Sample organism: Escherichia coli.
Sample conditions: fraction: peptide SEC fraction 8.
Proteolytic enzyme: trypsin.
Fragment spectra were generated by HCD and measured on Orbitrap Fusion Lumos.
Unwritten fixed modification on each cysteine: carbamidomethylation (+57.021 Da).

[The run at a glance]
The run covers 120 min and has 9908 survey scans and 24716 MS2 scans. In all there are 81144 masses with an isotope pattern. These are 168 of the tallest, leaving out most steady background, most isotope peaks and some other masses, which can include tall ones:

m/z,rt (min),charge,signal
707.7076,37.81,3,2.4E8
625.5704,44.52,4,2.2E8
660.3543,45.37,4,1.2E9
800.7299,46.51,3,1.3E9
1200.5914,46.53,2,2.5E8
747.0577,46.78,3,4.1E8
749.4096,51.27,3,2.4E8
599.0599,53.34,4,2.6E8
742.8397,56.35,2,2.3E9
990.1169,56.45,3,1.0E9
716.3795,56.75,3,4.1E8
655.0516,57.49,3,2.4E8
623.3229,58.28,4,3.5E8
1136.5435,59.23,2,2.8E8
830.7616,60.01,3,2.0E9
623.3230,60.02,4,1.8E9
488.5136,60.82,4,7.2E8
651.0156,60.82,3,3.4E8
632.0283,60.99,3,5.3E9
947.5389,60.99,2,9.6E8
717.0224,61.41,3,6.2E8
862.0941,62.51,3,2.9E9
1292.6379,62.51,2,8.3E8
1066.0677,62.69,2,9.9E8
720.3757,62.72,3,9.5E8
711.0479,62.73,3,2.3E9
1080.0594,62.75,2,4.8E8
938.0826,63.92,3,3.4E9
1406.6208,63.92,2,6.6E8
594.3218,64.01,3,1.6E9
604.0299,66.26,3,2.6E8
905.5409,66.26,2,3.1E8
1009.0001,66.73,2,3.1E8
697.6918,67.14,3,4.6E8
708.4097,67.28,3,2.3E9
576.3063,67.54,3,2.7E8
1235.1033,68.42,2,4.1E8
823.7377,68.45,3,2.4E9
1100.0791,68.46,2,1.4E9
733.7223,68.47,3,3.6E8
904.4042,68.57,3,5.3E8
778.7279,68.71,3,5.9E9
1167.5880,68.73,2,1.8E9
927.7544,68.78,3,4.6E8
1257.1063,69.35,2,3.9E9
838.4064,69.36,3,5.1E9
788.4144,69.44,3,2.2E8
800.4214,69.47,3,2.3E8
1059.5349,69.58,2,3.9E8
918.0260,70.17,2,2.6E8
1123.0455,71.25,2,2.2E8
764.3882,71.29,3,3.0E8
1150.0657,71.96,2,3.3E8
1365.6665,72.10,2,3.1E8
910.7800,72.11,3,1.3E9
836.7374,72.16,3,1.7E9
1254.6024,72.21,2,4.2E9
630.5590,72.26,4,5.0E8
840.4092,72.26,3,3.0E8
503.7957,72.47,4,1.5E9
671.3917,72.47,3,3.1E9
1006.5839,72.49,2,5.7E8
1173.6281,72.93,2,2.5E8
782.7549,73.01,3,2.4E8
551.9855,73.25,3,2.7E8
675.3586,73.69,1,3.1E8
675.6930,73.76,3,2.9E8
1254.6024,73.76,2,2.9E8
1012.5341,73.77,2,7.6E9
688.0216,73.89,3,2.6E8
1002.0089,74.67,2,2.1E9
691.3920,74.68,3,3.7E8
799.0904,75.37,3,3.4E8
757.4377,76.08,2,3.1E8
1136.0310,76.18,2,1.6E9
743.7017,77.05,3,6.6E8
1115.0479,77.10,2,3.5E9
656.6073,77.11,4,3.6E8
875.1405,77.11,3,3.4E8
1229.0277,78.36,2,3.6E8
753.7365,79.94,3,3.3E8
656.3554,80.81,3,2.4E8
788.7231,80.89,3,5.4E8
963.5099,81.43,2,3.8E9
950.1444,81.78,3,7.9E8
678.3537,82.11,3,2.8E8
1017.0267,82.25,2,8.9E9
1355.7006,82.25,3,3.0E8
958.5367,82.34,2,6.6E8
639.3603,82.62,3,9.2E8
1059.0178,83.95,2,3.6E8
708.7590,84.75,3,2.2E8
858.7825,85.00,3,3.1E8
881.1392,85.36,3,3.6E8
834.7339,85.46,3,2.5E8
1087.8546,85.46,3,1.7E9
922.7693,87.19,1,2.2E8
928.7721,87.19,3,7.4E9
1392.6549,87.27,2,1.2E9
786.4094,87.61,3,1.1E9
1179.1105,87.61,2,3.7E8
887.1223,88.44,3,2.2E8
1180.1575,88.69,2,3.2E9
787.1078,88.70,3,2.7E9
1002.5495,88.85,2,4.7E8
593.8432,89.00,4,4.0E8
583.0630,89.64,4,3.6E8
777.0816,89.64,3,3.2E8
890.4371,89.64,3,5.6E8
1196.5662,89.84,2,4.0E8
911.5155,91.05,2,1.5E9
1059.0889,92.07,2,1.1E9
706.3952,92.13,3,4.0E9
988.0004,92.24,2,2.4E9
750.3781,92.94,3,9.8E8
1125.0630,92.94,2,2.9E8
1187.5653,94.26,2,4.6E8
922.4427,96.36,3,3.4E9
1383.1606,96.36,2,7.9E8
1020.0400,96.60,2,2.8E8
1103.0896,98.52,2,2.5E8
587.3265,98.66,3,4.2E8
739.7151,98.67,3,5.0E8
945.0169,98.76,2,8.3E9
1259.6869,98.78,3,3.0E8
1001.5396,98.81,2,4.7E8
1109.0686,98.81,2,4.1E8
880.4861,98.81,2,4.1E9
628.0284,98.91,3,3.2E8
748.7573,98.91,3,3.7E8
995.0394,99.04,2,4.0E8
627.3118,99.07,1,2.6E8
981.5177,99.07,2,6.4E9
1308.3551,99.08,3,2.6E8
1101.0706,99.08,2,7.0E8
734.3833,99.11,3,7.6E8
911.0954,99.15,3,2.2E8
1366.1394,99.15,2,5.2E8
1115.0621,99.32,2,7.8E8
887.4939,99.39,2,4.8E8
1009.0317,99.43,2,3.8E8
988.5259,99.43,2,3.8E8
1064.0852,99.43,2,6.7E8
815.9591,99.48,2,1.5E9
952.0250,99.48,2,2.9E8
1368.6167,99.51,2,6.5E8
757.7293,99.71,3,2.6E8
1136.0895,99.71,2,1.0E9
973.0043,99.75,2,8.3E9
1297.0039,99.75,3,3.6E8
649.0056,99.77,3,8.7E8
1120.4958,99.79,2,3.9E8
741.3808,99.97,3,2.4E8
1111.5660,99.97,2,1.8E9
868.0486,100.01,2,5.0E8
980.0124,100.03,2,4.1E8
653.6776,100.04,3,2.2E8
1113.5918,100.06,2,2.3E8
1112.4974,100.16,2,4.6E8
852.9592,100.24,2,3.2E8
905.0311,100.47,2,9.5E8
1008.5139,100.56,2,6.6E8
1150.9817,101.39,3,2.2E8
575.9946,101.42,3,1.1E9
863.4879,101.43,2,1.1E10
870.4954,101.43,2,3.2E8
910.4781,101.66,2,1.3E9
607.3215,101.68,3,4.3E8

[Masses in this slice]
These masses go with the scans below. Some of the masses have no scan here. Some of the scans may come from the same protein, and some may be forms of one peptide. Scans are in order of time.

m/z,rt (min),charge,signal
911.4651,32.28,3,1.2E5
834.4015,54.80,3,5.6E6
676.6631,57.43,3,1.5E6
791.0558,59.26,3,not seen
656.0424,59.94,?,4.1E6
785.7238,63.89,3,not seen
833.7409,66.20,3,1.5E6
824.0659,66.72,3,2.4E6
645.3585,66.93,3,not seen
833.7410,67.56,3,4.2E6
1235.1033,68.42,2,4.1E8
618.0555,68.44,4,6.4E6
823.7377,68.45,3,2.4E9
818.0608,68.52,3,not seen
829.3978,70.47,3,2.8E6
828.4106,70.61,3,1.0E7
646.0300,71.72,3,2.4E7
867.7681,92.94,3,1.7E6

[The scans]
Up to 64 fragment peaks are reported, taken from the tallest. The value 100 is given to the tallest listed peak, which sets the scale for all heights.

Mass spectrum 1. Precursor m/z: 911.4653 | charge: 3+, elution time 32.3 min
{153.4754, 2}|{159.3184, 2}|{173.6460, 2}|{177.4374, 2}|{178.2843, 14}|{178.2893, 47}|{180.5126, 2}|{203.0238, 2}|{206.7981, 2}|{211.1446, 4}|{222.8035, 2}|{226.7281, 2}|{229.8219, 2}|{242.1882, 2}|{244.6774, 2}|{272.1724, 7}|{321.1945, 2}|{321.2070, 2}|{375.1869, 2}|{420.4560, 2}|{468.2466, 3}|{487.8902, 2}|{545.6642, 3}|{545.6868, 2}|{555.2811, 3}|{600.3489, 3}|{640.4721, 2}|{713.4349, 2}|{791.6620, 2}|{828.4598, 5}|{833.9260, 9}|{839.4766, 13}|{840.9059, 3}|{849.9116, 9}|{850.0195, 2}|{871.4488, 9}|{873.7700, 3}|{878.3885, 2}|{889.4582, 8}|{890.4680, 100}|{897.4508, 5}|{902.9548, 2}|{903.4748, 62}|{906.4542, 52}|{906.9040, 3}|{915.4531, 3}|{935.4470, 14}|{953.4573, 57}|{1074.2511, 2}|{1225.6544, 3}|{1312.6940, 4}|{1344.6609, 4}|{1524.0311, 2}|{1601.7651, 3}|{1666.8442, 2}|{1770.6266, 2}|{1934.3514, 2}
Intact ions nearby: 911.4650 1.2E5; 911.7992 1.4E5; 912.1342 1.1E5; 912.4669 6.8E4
Ranking: unidentified

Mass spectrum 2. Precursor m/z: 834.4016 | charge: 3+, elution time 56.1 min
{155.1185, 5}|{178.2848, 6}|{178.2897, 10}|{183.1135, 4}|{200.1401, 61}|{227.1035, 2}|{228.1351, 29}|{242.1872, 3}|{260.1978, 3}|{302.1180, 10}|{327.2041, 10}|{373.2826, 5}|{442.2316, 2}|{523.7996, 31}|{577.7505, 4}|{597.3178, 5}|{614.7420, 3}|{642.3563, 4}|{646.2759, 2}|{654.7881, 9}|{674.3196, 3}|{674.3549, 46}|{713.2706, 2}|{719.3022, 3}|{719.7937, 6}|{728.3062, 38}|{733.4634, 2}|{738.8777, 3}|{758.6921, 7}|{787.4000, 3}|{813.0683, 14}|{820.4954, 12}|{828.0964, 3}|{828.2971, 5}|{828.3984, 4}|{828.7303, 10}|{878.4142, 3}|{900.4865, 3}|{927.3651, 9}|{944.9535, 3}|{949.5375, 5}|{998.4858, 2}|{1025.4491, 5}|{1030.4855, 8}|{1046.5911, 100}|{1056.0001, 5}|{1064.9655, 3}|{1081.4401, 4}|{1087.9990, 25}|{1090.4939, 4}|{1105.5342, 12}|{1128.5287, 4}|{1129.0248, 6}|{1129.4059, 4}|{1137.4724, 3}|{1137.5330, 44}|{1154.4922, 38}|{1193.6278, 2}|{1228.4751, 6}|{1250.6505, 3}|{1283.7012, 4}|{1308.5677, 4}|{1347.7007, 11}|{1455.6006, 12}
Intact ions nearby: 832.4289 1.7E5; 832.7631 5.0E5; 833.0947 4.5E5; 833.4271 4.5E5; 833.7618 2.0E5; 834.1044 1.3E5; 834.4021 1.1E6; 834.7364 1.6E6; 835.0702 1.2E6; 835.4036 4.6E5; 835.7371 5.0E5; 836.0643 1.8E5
Ranking:
#1 NIVDGNHQM[Oxidation]EPGM[Oxidation]PESFNVLLK 99%
Protein: DNA-directed RNA polymerase subunit beta (rpoB, P0A8V4)
Annotated peaks: a2 at 200.1401 | internal EP at 227.1035 | b2 at 228.1351 | y2-H2O at 242.1872 | y2 at 260.1978 | internal PGM[Oxidation] at 302.1180 | b3 at 327.2041 | y3 at 373.2826 | b4 at 442.2316 | y9²⁺ at 523.7996 | b10²⁺ at 577.7505 | y10²⁺ at 597.3178 | y12-CH4SO²⁺ at 642.3563 | b12-NH3²⁺ at 646.2759 | b12²⁺ at 654.7881 | internal PESFNV at 674.3196 | y12²⁺ at 674.3549 | b13-H2O²⁺ at 719.3022 | b13-NH3²⁺ at 719.7937 | b13²⁺ at 728.3062 | y6 at 733.4634 | y13²⁺ at 738.8777 | y20³⁺ at 758.6921 | p-CH4SO³⁺ at 813.0683 | y7 at 820.4954 | p-H2O³⁺ at 828.3984 | p-NH3³⁺ at 828.7303 | b8 at 878.4142 | y16²⁺ at 944.9535 | y8 at 949.5375 | y18-CH4SO²⁺ at 998.4858 | b9 at 1025.4491 | y18²⁺ at 1030.4855 | y9 at 1046.5911 | y19-CH4SO²⁺ at 1056.0001 | b19²⁺ at 1064.9655 | y19²⁺ at 1087.9990 | b10-CH4SO at 1090.4939 | y20-CH4SO²⁺ at 1105.5342 | y20-H2O²⁺ at 1128.5287 | y20-NH3²⁺ at 1129.0248 | b10-NH3 at 1137.4724 | y20²⁺ at 1137.5330 | b10 at 1154.4922 | y10 at 1193.6278 | y11 at 1250.6505 | y12-CH4SO at 1283.7012 | b12 at 1308.5677 | y12 at 1347.7007 | b13 at 1455.6006

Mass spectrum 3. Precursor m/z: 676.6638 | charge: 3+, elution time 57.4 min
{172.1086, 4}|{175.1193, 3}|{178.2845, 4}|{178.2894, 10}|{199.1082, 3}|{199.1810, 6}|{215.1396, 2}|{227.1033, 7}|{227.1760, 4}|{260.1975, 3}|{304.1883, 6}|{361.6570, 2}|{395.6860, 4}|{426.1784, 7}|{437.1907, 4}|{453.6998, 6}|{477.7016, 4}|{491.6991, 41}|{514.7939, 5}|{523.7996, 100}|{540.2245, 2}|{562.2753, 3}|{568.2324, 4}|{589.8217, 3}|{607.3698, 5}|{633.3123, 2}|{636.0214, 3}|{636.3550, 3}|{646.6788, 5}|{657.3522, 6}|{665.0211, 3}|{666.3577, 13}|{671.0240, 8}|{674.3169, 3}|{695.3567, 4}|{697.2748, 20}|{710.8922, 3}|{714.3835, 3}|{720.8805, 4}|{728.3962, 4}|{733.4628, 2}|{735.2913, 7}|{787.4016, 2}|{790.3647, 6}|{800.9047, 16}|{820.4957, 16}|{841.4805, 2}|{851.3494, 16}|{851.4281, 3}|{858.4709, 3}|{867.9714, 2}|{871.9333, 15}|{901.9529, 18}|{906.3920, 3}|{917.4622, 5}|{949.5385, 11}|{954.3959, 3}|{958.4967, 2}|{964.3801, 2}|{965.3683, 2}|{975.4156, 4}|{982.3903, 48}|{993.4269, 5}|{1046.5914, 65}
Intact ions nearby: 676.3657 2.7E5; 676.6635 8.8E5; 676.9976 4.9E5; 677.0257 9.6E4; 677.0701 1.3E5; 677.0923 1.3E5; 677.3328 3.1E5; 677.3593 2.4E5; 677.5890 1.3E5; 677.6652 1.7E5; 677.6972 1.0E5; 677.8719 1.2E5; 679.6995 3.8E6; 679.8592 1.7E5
Compared with scan 2, this peptide measures about 473.21 Da lighter. Shared peaks include scan 2's y2, y6, y7, y8, y9 and y9²⁺. Shifted by that mass, divided by the ion's charge: that scan's b13 to 982.3903 (b9 here), b13²⁺ to 491.6991 (b9²⁺ here).
Ranking:
#1 GNHQMEPGMPESFNVLLK 99%
Protein: DNA-directed RNA polymerase subunit beta (rpoB, P0A8V4)
Annotated peaks: internal EP-CO at 199.1082 | internal LL-CO at 199.1810 | internal EP at 227.1033 | internal LL at 227.1760 | y2 at 260.1975 | b8²⁺ at 426.1784 | b4 at 437.1907 | b9²⁺ at 491.6991 | y9-H2O²⁺ at 514.7939 | y9²⁺ at 523.7996 | b10²⁺ at 540.2245 | b5 at 568.2324 | y12-H2O²⁺ at 657.3522 | y12²⁺ at 666.3577 | internal PESFNV at 674.3169 | b6 at 697.2748 | y6 at 733.4628 | y14-H2O²⁺ at 787.4016 | y7 at 820.4957 | b8 at 851.3494 | y15-H2O²⁺ at 851.4281 | y8 at 949.5385 | a9 at 954.3959 | b9-H2O at 964.3801 | b9-NH3 at 965.3683 | b9 at 982.3903 | y9 at 1046.5914

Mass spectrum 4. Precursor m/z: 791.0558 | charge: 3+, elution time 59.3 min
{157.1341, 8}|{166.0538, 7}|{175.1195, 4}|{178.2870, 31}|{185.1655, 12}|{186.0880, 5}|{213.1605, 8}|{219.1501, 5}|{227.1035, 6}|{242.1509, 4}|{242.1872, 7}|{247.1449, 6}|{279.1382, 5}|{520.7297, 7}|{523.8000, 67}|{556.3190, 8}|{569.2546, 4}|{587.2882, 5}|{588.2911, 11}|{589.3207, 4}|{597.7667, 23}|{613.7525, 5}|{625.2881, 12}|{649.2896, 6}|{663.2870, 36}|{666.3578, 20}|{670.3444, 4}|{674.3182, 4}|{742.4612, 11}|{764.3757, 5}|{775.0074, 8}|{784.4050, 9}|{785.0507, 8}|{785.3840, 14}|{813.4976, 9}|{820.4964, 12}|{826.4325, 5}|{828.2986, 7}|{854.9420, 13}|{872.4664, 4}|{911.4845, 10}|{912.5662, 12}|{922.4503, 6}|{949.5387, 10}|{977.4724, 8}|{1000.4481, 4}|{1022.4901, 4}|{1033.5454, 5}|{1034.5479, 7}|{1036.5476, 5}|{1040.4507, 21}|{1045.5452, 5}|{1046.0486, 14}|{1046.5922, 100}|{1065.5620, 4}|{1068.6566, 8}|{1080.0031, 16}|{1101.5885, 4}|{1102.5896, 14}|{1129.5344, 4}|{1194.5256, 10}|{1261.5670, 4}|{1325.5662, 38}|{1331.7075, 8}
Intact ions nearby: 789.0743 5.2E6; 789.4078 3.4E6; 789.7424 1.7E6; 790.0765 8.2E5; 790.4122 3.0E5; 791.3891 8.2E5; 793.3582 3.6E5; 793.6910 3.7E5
Compared with scan 2, the neutral mass is about 130.04 Da lighter. The peaks in common include that scan's y7, y8, y9 and y9²⁺. Shifted by that mass, divided by the ion's charge: scan 2's b13 to 1325.5662 (b12 here), b13²⁺ to 663.2870 (b12²⁺ here).
Ranking:
#1 IVDGNHQM[Oxidation]EPGMPESFNVLLK 99%
Protein: DNA-directed RNA polymerase subunit beta (rpoB, P0A8V4)
Annotated peaks: a2 at 185.1655 | b2 at 213.1605 | internal EP at 227.1035 | y2-H2O at 242.1872 | b9²⁺ at 520.7297 | y9²⁺ at 523.8000 | b10²⁺ at 569.2546 | y10²⁺ at 589.3207 | b11²⁺ at 597.7667 | b12²⁺ at 663.2870 | y12²⁺ at 666.3578 | internal PESFNV at 674.3182 | b7 at 764.3757 | p-H2O³⁺ at 785.0507 | p-NH3³⁺ at 785.3840 | y7 at 820.4964 | y8 at 949.5387 | y18²⁺ at 1022.4901 | b9 at 1040.4507 | y9 at 1046.5922 | y19²⁺ at 1080.0031 | y20²⁺ at 1129.5344 | b11 at 1194.5256 | b12-CH4SO at 1261.5670 | b12 at 1325.5662 | y12 at 1331.7075

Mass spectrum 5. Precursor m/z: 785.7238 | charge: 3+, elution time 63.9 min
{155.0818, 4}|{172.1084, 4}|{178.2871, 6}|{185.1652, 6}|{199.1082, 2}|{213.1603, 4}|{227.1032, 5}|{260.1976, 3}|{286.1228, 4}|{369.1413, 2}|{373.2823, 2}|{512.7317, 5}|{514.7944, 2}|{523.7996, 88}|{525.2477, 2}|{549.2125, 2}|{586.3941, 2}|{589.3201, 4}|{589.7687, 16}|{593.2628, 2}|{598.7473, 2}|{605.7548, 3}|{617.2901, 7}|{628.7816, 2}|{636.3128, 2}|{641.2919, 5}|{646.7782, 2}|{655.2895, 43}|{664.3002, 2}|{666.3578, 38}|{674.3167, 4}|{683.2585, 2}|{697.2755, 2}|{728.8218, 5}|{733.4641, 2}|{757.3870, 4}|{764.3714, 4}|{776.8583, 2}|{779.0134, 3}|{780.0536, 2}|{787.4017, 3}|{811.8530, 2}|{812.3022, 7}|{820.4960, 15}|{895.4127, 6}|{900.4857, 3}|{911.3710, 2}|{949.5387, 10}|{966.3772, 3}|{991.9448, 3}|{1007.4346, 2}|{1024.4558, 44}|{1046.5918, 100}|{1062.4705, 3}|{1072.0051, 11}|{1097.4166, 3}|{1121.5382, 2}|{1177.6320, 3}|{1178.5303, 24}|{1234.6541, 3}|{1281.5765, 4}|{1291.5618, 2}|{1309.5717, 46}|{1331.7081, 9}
Compared with scan 4, this peptide measures about 16.00 Da lighter. The peaks in common include scan 4's b7, y7, y8, y9, y9²⁺, y10²⁺, y12 and y12²⁺. Shifted by that mass, divided by the ion's charge: scan 4's b9 to 1024.4558, b9²⁺ to 512.7317, b11 to 1178.5303, b11²⁺ to 589.7687, b12 to 1309.5717.
Ranking:
#1 IVDGNHQMEPGMPESFNVLLK 99%
Protein: DNA-directed RNA polymerase subunit beta (rpoB, P0A8V4)
Annotated peaks: internal PG at 155.0818 | a2 at 185.1652 | internal EP-CO at 199.1082 | b2 at 213.1603 | internal EP at 227.1032 | y2 at 260.1976 | internal PGM at 286.1228 | y3 at 373.2823 | b9²⁺ at 512.7317 | y9-H2O²⁺ at 514.7944 | y9²⁺ at 523.7996 | y5 at 586.3941 | y10²⁺ at 589.3201 | b11²⁺ at 589.7687 | b6 at 636.3128 | b12-NH3²⁺ at 646.7782 | b12²⁺ at 655.2895 | y12²⁺ at 666.3578 | internal PESFNV at 674.3167 | y6 at 733.4641 | b7 at 764.3714 | p-NH3³⁺ at 780.0536 | y14-H2O²⁺ at 787.4017 | b15²⁺ at 811.8530 | y7 at 820.4960 | b8 at 895.4127 | y8 at 949.5387 | b18²⁺ at 991.9448 | b9-NH3 at 1007.4346 | b9 at 1024.4558 | y9 at 1046.5918 | y19²⁺ at 1072.0051 | y20²⁺ at 1121.5382 | y10 at 1177.6320 | b11 at 1178.5303 | y11 at 1234.6541 | a12 at 1281.5765 | b12-H2O at 1291.5618 | b12 at 1309.5717 | y12 at 1331.7081

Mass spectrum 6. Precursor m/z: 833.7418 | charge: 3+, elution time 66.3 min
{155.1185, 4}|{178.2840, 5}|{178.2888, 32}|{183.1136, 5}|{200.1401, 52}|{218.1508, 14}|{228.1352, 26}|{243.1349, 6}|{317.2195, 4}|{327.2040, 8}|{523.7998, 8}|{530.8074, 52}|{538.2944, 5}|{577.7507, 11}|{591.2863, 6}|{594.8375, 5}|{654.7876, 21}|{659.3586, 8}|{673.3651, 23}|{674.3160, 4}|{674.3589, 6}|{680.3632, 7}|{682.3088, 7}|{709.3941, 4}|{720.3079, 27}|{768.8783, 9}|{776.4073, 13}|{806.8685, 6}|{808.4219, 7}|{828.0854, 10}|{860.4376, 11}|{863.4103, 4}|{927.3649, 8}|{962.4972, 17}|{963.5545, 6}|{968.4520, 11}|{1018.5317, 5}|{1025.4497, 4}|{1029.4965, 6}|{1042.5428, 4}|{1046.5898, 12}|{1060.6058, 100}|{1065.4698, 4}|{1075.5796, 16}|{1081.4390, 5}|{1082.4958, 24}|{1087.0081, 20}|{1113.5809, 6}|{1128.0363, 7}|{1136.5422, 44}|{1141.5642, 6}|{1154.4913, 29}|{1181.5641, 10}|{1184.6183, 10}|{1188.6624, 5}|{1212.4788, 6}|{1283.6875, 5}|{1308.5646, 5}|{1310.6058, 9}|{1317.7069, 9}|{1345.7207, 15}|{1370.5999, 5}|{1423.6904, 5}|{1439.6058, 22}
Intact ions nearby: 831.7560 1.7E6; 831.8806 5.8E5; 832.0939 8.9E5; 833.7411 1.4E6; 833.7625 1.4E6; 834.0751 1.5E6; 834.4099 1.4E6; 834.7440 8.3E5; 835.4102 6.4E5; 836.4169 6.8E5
Ranking:
#1 NIVDGNHQM[Oxidation]EPGMPE[Methyl]SFNVLLK 35%
#2 other 65%
Protein: DNA-directed RNA polymerase subunit beta (rpoB, P0A8V4), if the peptide is right
Annotated peaks: a2 at 200.1401 | b2 at 228.1352 | b3 at 327.2040 | y9²⁺ at 530.8074 | b10²⁺ at 577.7507 | b12²⁺ at 654.7876 | y12²⁺ at 673.3651 | b13²⁺ at 720.3079 | y8 at 963.5545 | b9 at 1025.4497 | y18²⁺ at 1029.4965 | y9 at 1060.6058 | y19²⁺ at 1087.0081 | y20-NH3²⁺ at 1128.0363 | y20²⁺ at 1136.5422 | b10 at 1154.4913 | b12 at 1308.5646 | y12 at 1345.7207 | b13 at 1439.6058

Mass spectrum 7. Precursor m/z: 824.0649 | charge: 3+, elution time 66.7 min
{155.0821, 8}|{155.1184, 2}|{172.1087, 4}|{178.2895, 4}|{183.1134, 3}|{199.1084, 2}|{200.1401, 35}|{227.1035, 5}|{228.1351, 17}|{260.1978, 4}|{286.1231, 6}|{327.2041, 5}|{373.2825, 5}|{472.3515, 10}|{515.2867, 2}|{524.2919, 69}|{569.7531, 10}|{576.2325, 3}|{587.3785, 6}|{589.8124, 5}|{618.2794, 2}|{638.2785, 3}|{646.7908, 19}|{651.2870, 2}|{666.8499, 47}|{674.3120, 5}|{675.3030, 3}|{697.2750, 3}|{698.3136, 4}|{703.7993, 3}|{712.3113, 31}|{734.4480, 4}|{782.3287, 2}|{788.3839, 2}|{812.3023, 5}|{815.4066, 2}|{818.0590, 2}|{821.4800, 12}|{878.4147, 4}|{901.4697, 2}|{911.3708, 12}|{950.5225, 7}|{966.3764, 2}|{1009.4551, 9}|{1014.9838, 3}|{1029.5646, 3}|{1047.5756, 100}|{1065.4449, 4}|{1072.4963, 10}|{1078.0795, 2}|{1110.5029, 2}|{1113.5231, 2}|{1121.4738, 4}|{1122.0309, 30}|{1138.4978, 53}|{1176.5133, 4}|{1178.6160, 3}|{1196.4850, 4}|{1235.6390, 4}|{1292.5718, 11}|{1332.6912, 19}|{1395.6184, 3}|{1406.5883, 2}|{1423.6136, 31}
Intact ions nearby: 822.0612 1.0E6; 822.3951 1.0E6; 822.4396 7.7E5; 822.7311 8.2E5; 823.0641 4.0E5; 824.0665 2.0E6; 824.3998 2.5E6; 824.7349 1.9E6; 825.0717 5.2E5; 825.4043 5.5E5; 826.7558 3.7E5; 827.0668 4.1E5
Compared with scan 2, this peptide measures about 31.01 Da lighter. The peaks in common include that scan's b2, b3, b8, y2 and y3. Shifted by that mass, divided by the ion's charge: scan 2's y18²⁺ to 1014.9838, y19²⁺ to 1072.4963, y20²⁺ to 1122.0309.
Ranking:
#1 NIVDGNHQMEPGMPESFN[Deamidated]VLLK 99%
Protein: DNA-directed RNA polymerase subunit beta (rpoB, P0A8V4)
Annotated peaks: internal PG at 155.0821 | internal EP-CO at 199.1084 | a2 at 200.1401 | internal EP at 227.1035 | b2 at 228.1351 | y2 at 260.1978 | internal PGM at 286.1231 | b3 at 327.2041 | y3 at 373.2825 | y4 at 472.3515 | y9-H2O²⁺ at 515.2867 | y9²⁺ at 524.2919 | b10²⁺ at 569.7531 | internal PESFN[Deamidated] at 576.2325 | y5 at 587.3785 | y10²⁺ at 589.8124 | b11²⁺ at 618.2794 | b12-NH3²⁺ at 638.2785 | b12²⁺ at 646.7908 | y12²⁺ at 666.8499 | internal PESFN[Deamidated]V at 675.3030 | b13-NH3²⁺ at 703.7993 | b13²⁺ at 712.3113 | y6 at 734.4480 | y14-NH3²⁺ at 788.3839 | p-H2O³⁺ at 818.0590 | y7 at 821.4800 | b8 at 878.4147 | y8 at 950.5225 | b9 at 1009.4551 | y18²⁺ at 1014.9838 | y9-H2O at 1029.5646 | y9 at 1047.5756 | y19²⁺ at 1072.4963 | a10 at 1110.5029 | y20-NH3²⁺ at 1113.5231 | b10-NH3 at 1121.4738 | y20²⁺ at 1122.0309 | b10 at 1138.4978 | y10 at 1178.6160 | y11 at 1235.6390 | b12 at 1292.5718 | y12 at 1332.6912 | a13 at 1395.6184 | b13-NH3 at 1406.5883 | b13 at 1423.6136

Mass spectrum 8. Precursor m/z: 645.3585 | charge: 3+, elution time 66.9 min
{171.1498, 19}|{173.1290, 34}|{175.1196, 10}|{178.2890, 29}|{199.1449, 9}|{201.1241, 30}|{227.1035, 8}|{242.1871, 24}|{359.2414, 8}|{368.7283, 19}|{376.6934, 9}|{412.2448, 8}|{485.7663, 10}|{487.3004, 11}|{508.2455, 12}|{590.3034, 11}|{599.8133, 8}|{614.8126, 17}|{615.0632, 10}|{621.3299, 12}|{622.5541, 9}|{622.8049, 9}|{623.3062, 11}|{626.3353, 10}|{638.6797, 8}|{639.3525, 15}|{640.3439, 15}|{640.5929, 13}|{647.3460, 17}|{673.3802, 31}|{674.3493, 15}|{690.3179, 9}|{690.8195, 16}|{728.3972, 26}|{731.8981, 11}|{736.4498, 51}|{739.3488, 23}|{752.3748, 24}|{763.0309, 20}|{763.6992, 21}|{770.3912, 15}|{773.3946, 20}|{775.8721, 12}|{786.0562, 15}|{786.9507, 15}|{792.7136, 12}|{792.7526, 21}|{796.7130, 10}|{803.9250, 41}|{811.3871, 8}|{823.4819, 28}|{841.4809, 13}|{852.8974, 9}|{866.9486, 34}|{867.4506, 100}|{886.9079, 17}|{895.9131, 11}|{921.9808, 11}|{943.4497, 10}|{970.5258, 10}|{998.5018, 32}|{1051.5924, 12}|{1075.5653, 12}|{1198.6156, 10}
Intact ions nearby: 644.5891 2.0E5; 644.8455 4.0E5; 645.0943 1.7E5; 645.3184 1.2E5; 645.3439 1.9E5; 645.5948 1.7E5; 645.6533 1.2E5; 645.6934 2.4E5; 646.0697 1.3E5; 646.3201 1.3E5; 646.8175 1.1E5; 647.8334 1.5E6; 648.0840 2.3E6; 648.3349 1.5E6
Ranking:
#1 M[Oxidation]AALIQS[Dehydrated]GLDLSPIITHR 30%
#2 other 70%
Protein: L-threonine 3-dehydrogenase (tdh, Q8XEJ1), if the peptide is right
Annotated peaks: y1 at 175.1196 | y6²⁺ at 368.7283 | y7²⁺ at 412.2448 | b6-H2O at 626.3353 | p-H2O³⁺ at 639.3525 | y6 at 736.4498 | b8-H2O at 752.3748 | b8 at 770.3912 | y7 at 823.4819 | b10 at 998.5018 | y9 at 1051.5924 | b12 at 1198.6156

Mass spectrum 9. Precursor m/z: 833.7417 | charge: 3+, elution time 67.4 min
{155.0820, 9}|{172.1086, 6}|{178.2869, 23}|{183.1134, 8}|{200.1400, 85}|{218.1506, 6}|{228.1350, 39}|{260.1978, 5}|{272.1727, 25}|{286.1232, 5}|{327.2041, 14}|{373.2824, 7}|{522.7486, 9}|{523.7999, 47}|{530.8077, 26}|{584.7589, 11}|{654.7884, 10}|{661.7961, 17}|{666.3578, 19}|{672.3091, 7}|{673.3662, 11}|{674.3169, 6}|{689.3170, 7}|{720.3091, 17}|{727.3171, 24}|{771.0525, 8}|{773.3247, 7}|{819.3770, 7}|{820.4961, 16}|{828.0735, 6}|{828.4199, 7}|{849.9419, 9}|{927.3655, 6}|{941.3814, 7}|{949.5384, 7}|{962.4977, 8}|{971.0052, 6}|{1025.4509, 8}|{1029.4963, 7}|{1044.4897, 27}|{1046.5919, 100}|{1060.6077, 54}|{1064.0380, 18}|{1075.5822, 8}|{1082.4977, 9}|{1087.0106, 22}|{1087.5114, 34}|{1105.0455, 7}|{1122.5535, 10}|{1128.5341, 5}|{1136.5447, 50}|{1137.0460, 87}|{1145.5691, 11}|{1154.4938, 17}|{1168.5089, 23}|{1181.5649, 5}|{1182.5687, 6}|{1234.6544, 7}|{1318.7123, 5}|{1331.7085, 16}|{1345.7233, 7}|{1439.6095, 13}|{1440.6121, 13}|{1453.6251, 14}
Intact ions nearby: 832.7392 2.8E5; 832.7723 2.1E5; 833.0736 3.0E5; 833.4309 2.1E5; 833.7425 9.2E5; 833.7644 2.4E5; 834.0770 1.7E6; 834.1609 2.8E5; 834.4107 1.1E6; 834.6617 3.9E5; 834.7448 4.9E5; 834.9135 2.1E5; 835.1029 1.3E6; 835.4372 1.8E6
Compared with scan 2, the neutral mass is about 1.98 Da lighter. Shared peaks include that scan's b3, b9, y2, y3, y7, y8, y9 and y9²⁺. Moved by the same mass, divided by the ion's charge: scan 2's b13 to 1453.6251, b13²⁺ to 727.3171, y18²⁺ to 1029.4963, y19²⁺ to 1087.0106, y20²⁺ to 1136.5447.
Ranking:
#1 NIVDGNHQM[Oxidation]E[Methyl]PGMPESFNVLLK 85%
#2 other 15%
Protein: DNA-directed RNA polymerase subunit beta (rpoB, P0A8V4)
Annotated peaks: internal PG at 155.0820 | a2 at 200.1400 | b2 at 228.1350 | y2 at 260.1978 | internal PGM at 286.1232 | b3 at 327.2041 | y3 at 373.2824 | y9²⁺ at 523.7999 | b10²⁺ at 584.7589 | b12²⁺ at 661.7961 | y12²⁺ at 666.3578 | internal PESFNV at 674.3169 | b13²⁺ at 727.3171 | y7 at 820.4961 | p-NH3³⁺ at 828.0735 | y8 at 949.5384 | b9 at 1025.4509 | y18²⁺ at 1029.4963 | y9 at 1046.5919 | y19²⁺ at 1087.0106 | y19²⁺ iso1 at 1087.5114 | y20²⁺ at 1136.5447 | y20²⁺ iso1 at 1137.0460 | b10 at 1168.5089 | y11 at 1234.6544 | y12 at 1331.7085 | b13 at 1453.6251

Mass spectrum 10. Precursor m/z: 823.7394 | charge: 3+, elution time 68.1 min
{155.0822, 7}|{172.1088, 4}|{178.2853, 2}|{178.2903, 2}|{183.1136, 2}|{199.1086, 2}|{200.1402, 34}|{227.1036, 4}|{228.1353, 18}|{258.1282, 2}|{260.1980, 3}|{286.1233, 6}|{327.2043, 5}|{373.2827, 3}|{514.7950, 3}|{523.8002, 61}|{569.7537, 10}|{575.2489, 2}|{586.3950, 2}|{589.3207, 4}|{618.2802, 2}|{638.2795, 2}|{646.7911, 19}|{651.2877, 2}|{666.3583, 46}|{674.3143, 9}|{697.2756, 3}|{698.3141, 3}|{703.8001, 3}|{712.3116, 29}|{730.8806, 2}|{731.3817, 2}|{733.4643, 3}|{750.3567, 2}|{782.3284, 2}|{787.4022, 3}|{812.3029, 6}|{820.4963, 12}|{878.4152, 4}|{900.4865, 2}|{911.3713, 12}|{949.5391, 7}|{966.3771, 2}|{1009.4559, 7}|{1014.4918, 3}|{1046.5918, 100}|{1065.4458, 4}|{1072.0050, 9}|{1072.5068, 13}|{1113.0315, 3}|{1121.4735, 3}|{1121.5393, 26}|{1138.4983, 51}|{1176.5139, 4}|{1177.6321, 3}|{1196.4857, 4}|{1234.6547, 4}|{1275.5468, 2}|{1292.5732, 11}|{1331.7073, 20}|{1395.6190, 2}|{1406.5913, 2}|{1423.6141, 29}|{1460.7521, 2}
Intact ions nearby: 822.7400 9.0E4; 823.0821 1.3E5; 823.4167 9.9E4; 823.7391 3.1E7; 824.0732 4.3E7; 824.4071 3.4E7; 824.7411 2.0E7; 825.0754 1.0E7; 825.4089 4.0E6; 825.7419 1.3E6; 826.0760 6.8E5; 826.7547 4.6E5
Relative to scan 7, the neutral mass is about 0.98 Da lighter. The peaks in common include scan 7's b10²⁺, b11²⁺, b12, b12²⁺, b13, b13²⁺, y2 and y3. Shifted by that mass: that scan's y5 to 586.3950, y6 to 733.4643, y7 to 820.4963, y8 to 949.5391, y9 to 1046.5918.
Ranking:
#1 NIVDGNHQMEPGMPESFNVLLK 99%
Protein: DNA-directed RNA polymerase subunit beta (rpoB, P0A8V4)
Annotated peaks: internal PG at 155.0822 | internal EP-CO at 199.1086 | a2 at 200.1402 | internal EP at 227.1036 | b2 at 228.1353 | y2 at 260.1980 | internal PGM at 286.1233 | b3 at 327.2043 | y3 at 373.2827 | y9-H2O²⁺ at 514.7950 | y9²⁺ at 523.8002 | b10²⁺ at 569.7537 | internal PESFN at 575.2489 | y5 at 586.3950 | y10²⁺ at 589.3207 | b11²⁺ at 618.2802 | b12-NH3²⁺ at 638.2795 | b12²⁺ at 646.7911 | y12²⁺ at 666.3583 | internal PESFNV at 674.3143 | b13-NH3²⁺ at 703.8001 | b13²⁺ at 712.3116 | y13²⁺ at 730.8806 | y13²⁺ iso1 at 731.3817 | y6 at 733.4643 | b7 at 750.3567 | y14-H2O²⁺ at 787.4022 | y7 at 820.4963 | b8 at 878.4152 | y8 at 949.5391 | b9 at 1009.4559 | y18²⁺ at 1014.4918 | y9 at 1046.5918 | y19²⁺ at 1072.0050 | y19²⁺ iso1 at 1072.5068 | y20-NH3²⁺ at 1113.0315 | b10-NH3 at 1121.4735 | y20²⁺ at 1121.5393 | b10 at 1138.4983 | y10 at 1177.6321 | y11 at 1234.6547 | b12-NH3 at 1275.5468 | b12 at 1292.5732 | y12 at 1331.7073 | a13 at 1395.6190 | b13-NH3 at 1406.5913 | b13 at 1423.6141 | y13 at 1460.7521

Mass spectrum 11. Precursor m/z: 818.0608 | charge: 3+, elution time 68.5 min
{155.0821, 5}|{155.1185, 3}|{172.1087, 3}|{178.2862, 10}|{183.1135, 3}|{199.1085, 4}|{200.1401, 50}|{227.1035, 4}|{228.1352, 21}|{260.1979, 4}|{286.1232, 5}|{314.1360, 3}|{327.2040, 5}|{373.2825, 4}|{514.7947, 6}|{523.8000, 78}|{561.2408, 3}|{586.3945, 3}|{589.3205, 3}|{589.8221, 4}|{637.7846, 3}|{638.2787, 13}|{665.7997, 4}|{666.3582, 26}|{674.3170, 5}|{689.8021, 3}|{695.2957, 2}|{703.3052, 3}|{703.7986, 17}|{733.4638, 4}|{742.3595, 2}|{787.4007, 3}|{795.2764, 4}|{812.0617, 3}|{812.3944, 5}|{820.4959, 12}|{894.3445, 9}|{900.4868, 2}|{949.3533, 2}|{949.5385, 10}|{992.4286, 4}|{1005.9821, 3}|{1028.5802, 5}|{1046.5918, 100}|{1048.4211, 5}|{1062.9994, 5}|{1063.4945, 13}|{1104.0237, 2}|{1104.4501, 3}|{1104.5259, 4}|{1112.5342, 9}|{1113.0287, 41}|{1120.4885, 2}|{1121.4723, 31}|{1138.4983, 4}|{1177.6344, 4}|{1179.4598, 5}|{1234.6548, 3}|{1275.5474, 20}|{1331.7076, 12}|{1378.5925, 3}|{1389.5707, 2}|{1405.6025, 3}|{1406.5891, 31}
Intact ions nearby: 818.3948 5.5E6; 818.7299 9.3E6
Against scan 10, the neutral mass is about 17.04 Da lighter. The peaks in common include scan 10's y8, y9, y9²⁺, y10, y10²⁺, y11, y12 and y12²⁺. Shifted by that mass, divided by the ion's charge: that scan's b9 to 992.4286, b10 to 1121.4723, b10²⁺ to 561.2408, b12 to 1275.5474, b12²⁺ to 638.2787.
Ranking:
#1 NIVDGN[Ammonia-loss]HQMEPGMPESFNVLLK 60%
#2 NIVDGNHQ[Ammonia-loss]MEPGMPESFNVLLK 15%
#3 other 25%
Same sequence; the site is what is uncertain.
Protein: DNA-directed RNA polymerase subunit beta (rpoB, P0A8V4), if the peptide is right
Annotated peaks (top candidate): internal PG at 155.0821 | internal EP-CO at 199.1085 | a2 at 200.1401 | internal EP at 227.1035 | b2 at 228.1352 | y2 at 260.1979 | internal PGM at 286.1232 | internal PES at 314.1360 | b3 at 327.2040 | y3 at 373.2825 | y9-H2O²⁺ at 514.7947 | y9²⁺ at 523.8000 | b10²⁺ at 561.2408 | y5 at 586.3945 | y10²⁺ at 589.3205 | y10²⁺ iso1 at 589.8221 | b12²⁺ at 638.2787 | y12²⁺ at 666.3582 | internal PESFNV at 674.3170 | b13²⁺ at 703.7986 | y6 at 733.4638 | y14-H2O²⁺ at 787.4007 | p-H2O³⁺ at 812.0617 | p-NH3³⁺ at 812.3944 | y7 at 820.4959 | y8 at 949.5385 | b9 at 992.4286 | y18²⁺ at 1005.9821 | y9-H2O at 1028.5802 | y9 at 1046.5918 | y19²⁺ at 1063.4945 | y20-H2O²⁺ at 1104.0237 | b10-NH3 at 1104.4501 | y20-H2O²⁺ iso1 at 1104.5259 | y20²⁺ at 1113.0287 | b10 at 1121.4723 | y10 at 1177.6344 | y11 at 1234.6548 | b12 at 1275.5474 | y12 at 1331.7076 | a13 at 1378.5925 | b13-NH3 at 1389.5707 | b13 at 1406.5891

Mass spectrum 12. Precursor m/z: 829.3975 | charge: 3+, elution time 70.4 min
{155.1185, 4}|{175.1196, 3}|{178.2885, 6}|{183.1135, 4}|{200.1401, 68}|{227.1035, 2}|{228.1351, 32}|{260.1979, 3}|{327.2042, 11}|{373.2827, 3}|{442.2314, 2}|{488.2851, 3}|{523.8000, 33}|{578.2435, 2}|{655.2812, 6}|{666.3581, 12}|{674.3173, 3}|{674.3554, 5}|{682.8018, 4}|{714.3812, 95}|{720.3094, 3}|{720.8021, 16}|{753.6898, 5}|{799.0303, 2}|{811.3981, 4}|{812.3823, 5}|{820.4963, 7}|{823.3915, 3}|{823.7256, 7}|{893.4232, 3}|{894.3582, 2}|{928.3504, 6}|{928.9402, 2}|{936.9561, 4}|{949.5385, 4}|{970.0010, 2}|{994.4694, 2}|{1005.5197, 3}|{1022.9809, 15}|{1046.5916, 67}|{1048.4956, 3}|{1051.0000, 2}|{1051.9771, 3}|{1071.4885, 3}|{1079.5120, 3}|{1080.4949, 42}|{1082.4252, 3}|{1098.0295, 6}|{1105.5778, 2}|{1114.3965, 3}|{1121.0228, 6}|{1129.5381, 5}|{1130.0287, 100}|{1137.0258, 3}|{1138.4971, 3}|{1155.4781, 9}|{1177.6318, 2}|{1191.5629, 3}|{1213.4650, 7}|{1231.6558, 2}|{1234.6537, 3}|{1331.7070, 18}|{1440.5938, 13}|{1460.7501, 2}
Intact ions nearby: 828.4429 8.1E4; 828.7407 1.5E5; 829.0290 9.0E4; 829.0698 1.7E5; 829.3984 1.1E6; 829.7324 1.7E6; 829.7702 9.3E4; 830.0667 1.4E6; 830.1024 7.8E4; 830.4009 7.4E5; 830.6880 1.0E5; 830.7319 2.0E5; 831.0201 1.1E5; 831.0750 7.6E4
Relative to scan 2, this peptide measures about 15.01 Da lighter. Recurring here: that scan's b3, b4, y2, y3, y7, y8, y9 and y9²⁺. Moved by the same mass, divided by the ion's charge: scan 2's b13 to 1440.5938, b13²⁺ to 720.8021, y18²⁺ to 1022.9809, y19²⁺ to 1080.4949, y20²⁺ to 1130.0287.
Ranking:
#1 NIVDGN[Deamidated]HQM[Oxidation]EPGMPESFNVLLK 95%
Protein: DNA-directed RNA polymerase subunit beta (rpoB, P0A8V4)
Annotated peaks: a2 at 200.1401 | internal EP at 227.1035 | b2 at 228.1351 | y2 at 260.1979 | b3 at 327.2042 | y3 at 373.2827 | b4 at 442.2314 | y9²⁺ at 523.8000 | b10²⁺ at 578.2435 | b12²⁺ at 655.2812 | y12²⁺ at 666.3581 | internal PESFNV at 674.3173 | b13²⁺ at 720.8021 | y20³⁺ at 753.6898 | y7 at 820.4963 | p-H2O³⁺ at 823.3915 | p-NH3³⁺ at 823.7256 | y16²⁺ at 936.9561 | y8 at 949.5385 | y17²⁺ at 994.4694 | y18²⁺ at 1022.9809 | y9 at 1046.5916 | y19-CH4SO²⁺ at 1048.4956 | y19-H2O²⁺ at 1071.4885 | y19²⁺ at 1080.4949 | y20-CH4SO²⁺ at 1098.0295 | y20-H2O²⁺ at 1121.0228 | y20²⁺ at 1130.0287 | b10 at 1155.4781 | y10 at 1177.6318 | y11 at 1234.6537 | y12 at 1331.7070 | b13 at 1440.5938 | y13 at 1460.7501

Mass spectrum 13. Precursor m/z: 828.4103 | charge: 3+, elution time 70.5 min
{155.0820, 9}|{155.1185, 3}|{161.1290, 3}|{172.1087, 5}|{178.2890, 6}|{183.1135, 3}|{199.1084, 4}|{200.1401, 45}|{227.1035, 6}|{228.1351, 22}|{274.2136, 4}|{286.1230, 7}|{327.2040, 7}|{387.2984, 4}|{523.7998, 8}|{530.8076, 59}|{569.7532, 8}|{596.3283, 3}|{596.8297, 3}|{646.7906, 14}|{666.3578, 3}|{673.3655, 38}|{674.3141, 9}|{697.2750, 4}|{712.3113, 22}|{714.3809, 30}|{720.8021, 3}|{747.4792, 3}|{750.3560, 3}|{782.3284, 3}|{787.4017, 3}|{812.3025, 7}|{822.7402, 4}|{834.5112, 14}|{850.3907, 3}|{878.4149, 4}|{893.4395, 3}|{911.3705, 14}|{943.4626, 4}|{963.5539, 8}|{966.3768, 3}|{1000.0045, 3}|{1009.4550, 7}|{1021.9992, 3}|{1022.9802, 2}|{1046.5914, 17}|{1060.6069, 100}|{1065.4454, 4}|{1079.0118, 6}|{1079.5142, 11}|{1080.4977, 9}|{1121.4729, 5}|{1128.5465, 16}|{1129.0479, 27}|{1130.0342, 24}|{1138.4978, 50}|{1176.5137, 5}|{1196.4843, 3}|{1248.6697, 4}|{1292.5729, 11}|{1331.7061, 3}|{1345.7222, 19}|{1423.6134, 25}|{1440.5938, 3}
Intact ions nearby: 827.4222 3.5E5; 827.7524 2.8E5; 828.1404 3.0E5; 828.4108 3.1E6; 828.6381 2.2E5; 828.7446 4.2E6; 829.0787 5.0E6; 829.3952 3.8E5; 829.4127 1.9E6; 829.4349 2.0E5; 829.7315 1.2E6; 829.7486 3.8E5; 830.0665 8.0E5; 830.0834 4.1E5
Ranking: unidentified

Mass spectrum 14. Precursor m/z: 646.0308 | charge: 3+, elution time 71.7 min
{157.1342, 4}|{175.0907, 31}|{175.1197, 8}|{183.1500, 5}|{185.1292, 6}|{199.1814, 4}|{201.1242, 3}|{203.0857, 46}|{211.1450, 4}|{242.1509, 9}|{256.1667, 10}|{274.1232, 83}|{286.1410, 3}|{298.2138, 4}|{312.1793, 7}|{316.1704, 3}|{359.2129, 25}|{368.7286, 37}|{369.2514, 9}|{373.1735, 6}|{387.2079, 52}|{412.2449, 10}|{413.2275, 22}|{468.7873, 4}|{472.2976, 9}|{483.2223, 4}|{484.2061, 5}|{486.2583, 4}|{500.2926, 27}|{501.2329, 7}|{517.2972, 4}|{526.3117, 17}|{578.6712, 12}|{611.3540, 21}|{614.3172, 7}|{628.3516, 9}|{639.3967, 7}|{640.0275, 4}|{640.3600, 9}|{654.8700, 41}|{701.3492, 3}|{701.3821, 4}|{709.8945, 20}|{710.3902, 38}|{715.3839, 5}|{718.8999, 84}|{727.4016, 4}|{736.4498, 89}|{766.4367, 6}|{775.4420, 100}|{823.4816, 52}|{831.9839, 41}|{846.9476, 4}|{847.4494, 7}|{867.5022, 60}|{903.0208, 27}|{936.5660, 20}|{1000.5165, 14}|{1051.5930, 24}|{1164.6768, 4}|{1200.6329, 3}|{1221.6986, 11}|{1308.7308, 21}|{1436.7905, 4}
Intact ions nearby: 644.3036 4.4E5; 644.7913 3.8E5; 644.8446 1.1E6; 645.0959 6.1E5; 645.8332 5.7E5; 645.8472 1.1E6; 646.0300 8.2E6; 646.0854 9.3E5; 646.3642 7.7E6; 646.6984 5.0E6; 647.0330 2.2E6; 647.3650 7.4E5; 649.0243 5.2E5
Ranking:
#1 MAALIQSGLDLSPIITHR 99%
Protein: L-threonine 3-dehydrogenase (tdh, Q8XEJ1)
Annotated peaks: internal AL-CO at 157.1342 | a2 at 175.0907 | y1 at 175.1197 | internal PI-CO at 183.1500 | internal AL at 185.1292 | internal LS at 201.1242 | b2 at 203.0857 | internal PI at 211.1450 | internal IQ at 242.1509 | internal AAL at 256.1667 | b3 at 274.1232 | internal GLD at 286.1410 | internal ALI at 298.2138 | y2 at 312.1793 | a4 at 359.2129 | y6²⁺ at 368.7286 | internal AALI at 369.2514 | internal SGLD at 373.1735 | b4 at 387.2079 | y7²⁺ at 412.2449 | y3 at 413.2275 | y8²⁺ at 468.7873 | a5 at 472.2976 | b5 at 500.2926 | y9-H2O²⁺ at 517.2972 | y4 at 526.3117 | y16³⁺ at 578.6712 | y11²⁺ at 611.3540 | b6 at 628.3516 | y5 at 639.3967 | p-H2O³⁺ at 640.0275 | p-NH3³⁺ at 640.3600 | y12²⁺ at 654.8700 | y13-H2O²⁺ at 709.8945 | y13-NH3²⁺ at 710.3902 | b7 at 715.3839 | y13²⁺ at 718.8999 | y6 at 736.4498 | y14-H2O²⁺ at 766.4367 | y14²⁺ at 775.4420 | y7 at 823.4816 | y15²⁺ at 831.9839 | y16²⁺ at 867.5022 | y17²⁺ at 903.0208 | y8 at 936.5660 | b10 at 1000.5165 | y9 at 1051.5930 | y10 at 1164.6768 | b12 at 1200.6329 | y11 at 1221.6986 | y12 at 1308.7308 | y13 at 1436.7905

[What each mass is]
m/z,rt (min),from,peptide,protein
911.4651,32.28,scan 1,no label,-
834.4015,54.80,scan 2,NIVDGNHQM[Oxidation]EPGM[Oxidation]PESFNVLLK,rpoB
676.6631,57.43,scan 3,GNHQMEPGMPESFNVLLK,rpoB
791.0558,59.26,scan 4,IVDGNHQM[Oxidation]EPGMPESFNVLLK,rpoB
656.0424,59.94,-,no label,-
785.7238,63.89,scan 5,IVDGNHQMEPGMPESFNVLLK,rpoB
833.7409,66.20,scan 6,NIVDGNHQM[Oxidation]EPGMPE[Methyl]SFNVLLK (only a guess),"rpoB, if the peptide is right"
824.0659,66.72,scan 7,NIVDGNHQMEPGMPESFN[Deamidated]VLLK,rpoB
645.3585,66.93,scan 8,M[Oxidation]AALIQS[Dehydrated]GLDLSPIITHR (only a guess),"tdh, if the peptide is right"
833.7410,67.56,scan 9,NIVDGNHQM[Oxidation]E[Methyl]PGMPESFNVLLK,rpoB
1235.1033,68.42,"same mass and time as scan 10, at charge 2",NIVDGNHQMEPGMPESFNVLLK,rpoB
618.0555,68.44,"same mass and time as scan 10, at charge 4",NIVDGNHQMEPGMPESFNVLLK,rpoB
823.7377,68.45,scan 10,NIVDGNHQMEPGMPESFNVLLK,rpoB
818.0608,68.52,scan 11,NIVDGN[Ammonia-loss]HQMEPGMPESFNVLLK (uncertain),"rpoB, if the peptide is right"
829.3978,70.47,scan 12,NIVDGN[Deamidated]HQM[Oxidation]EPGMPESFNVLLK,rpoB
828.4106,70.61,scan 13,no label,-
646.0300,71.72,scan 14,MAALIQSGLDLSPIITHR,tdh
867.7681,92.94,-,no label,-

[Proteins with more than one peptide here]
- Scans 2, 3, 4, 5, 7, 9, 10 and 12: 3 peptides of DNA-directed RNA polymerase subunit beta (rpoB, P0A8V4). These scans cover residues 1307-1328 of its 1342 residues. Scans 6 and 11 may belong here too.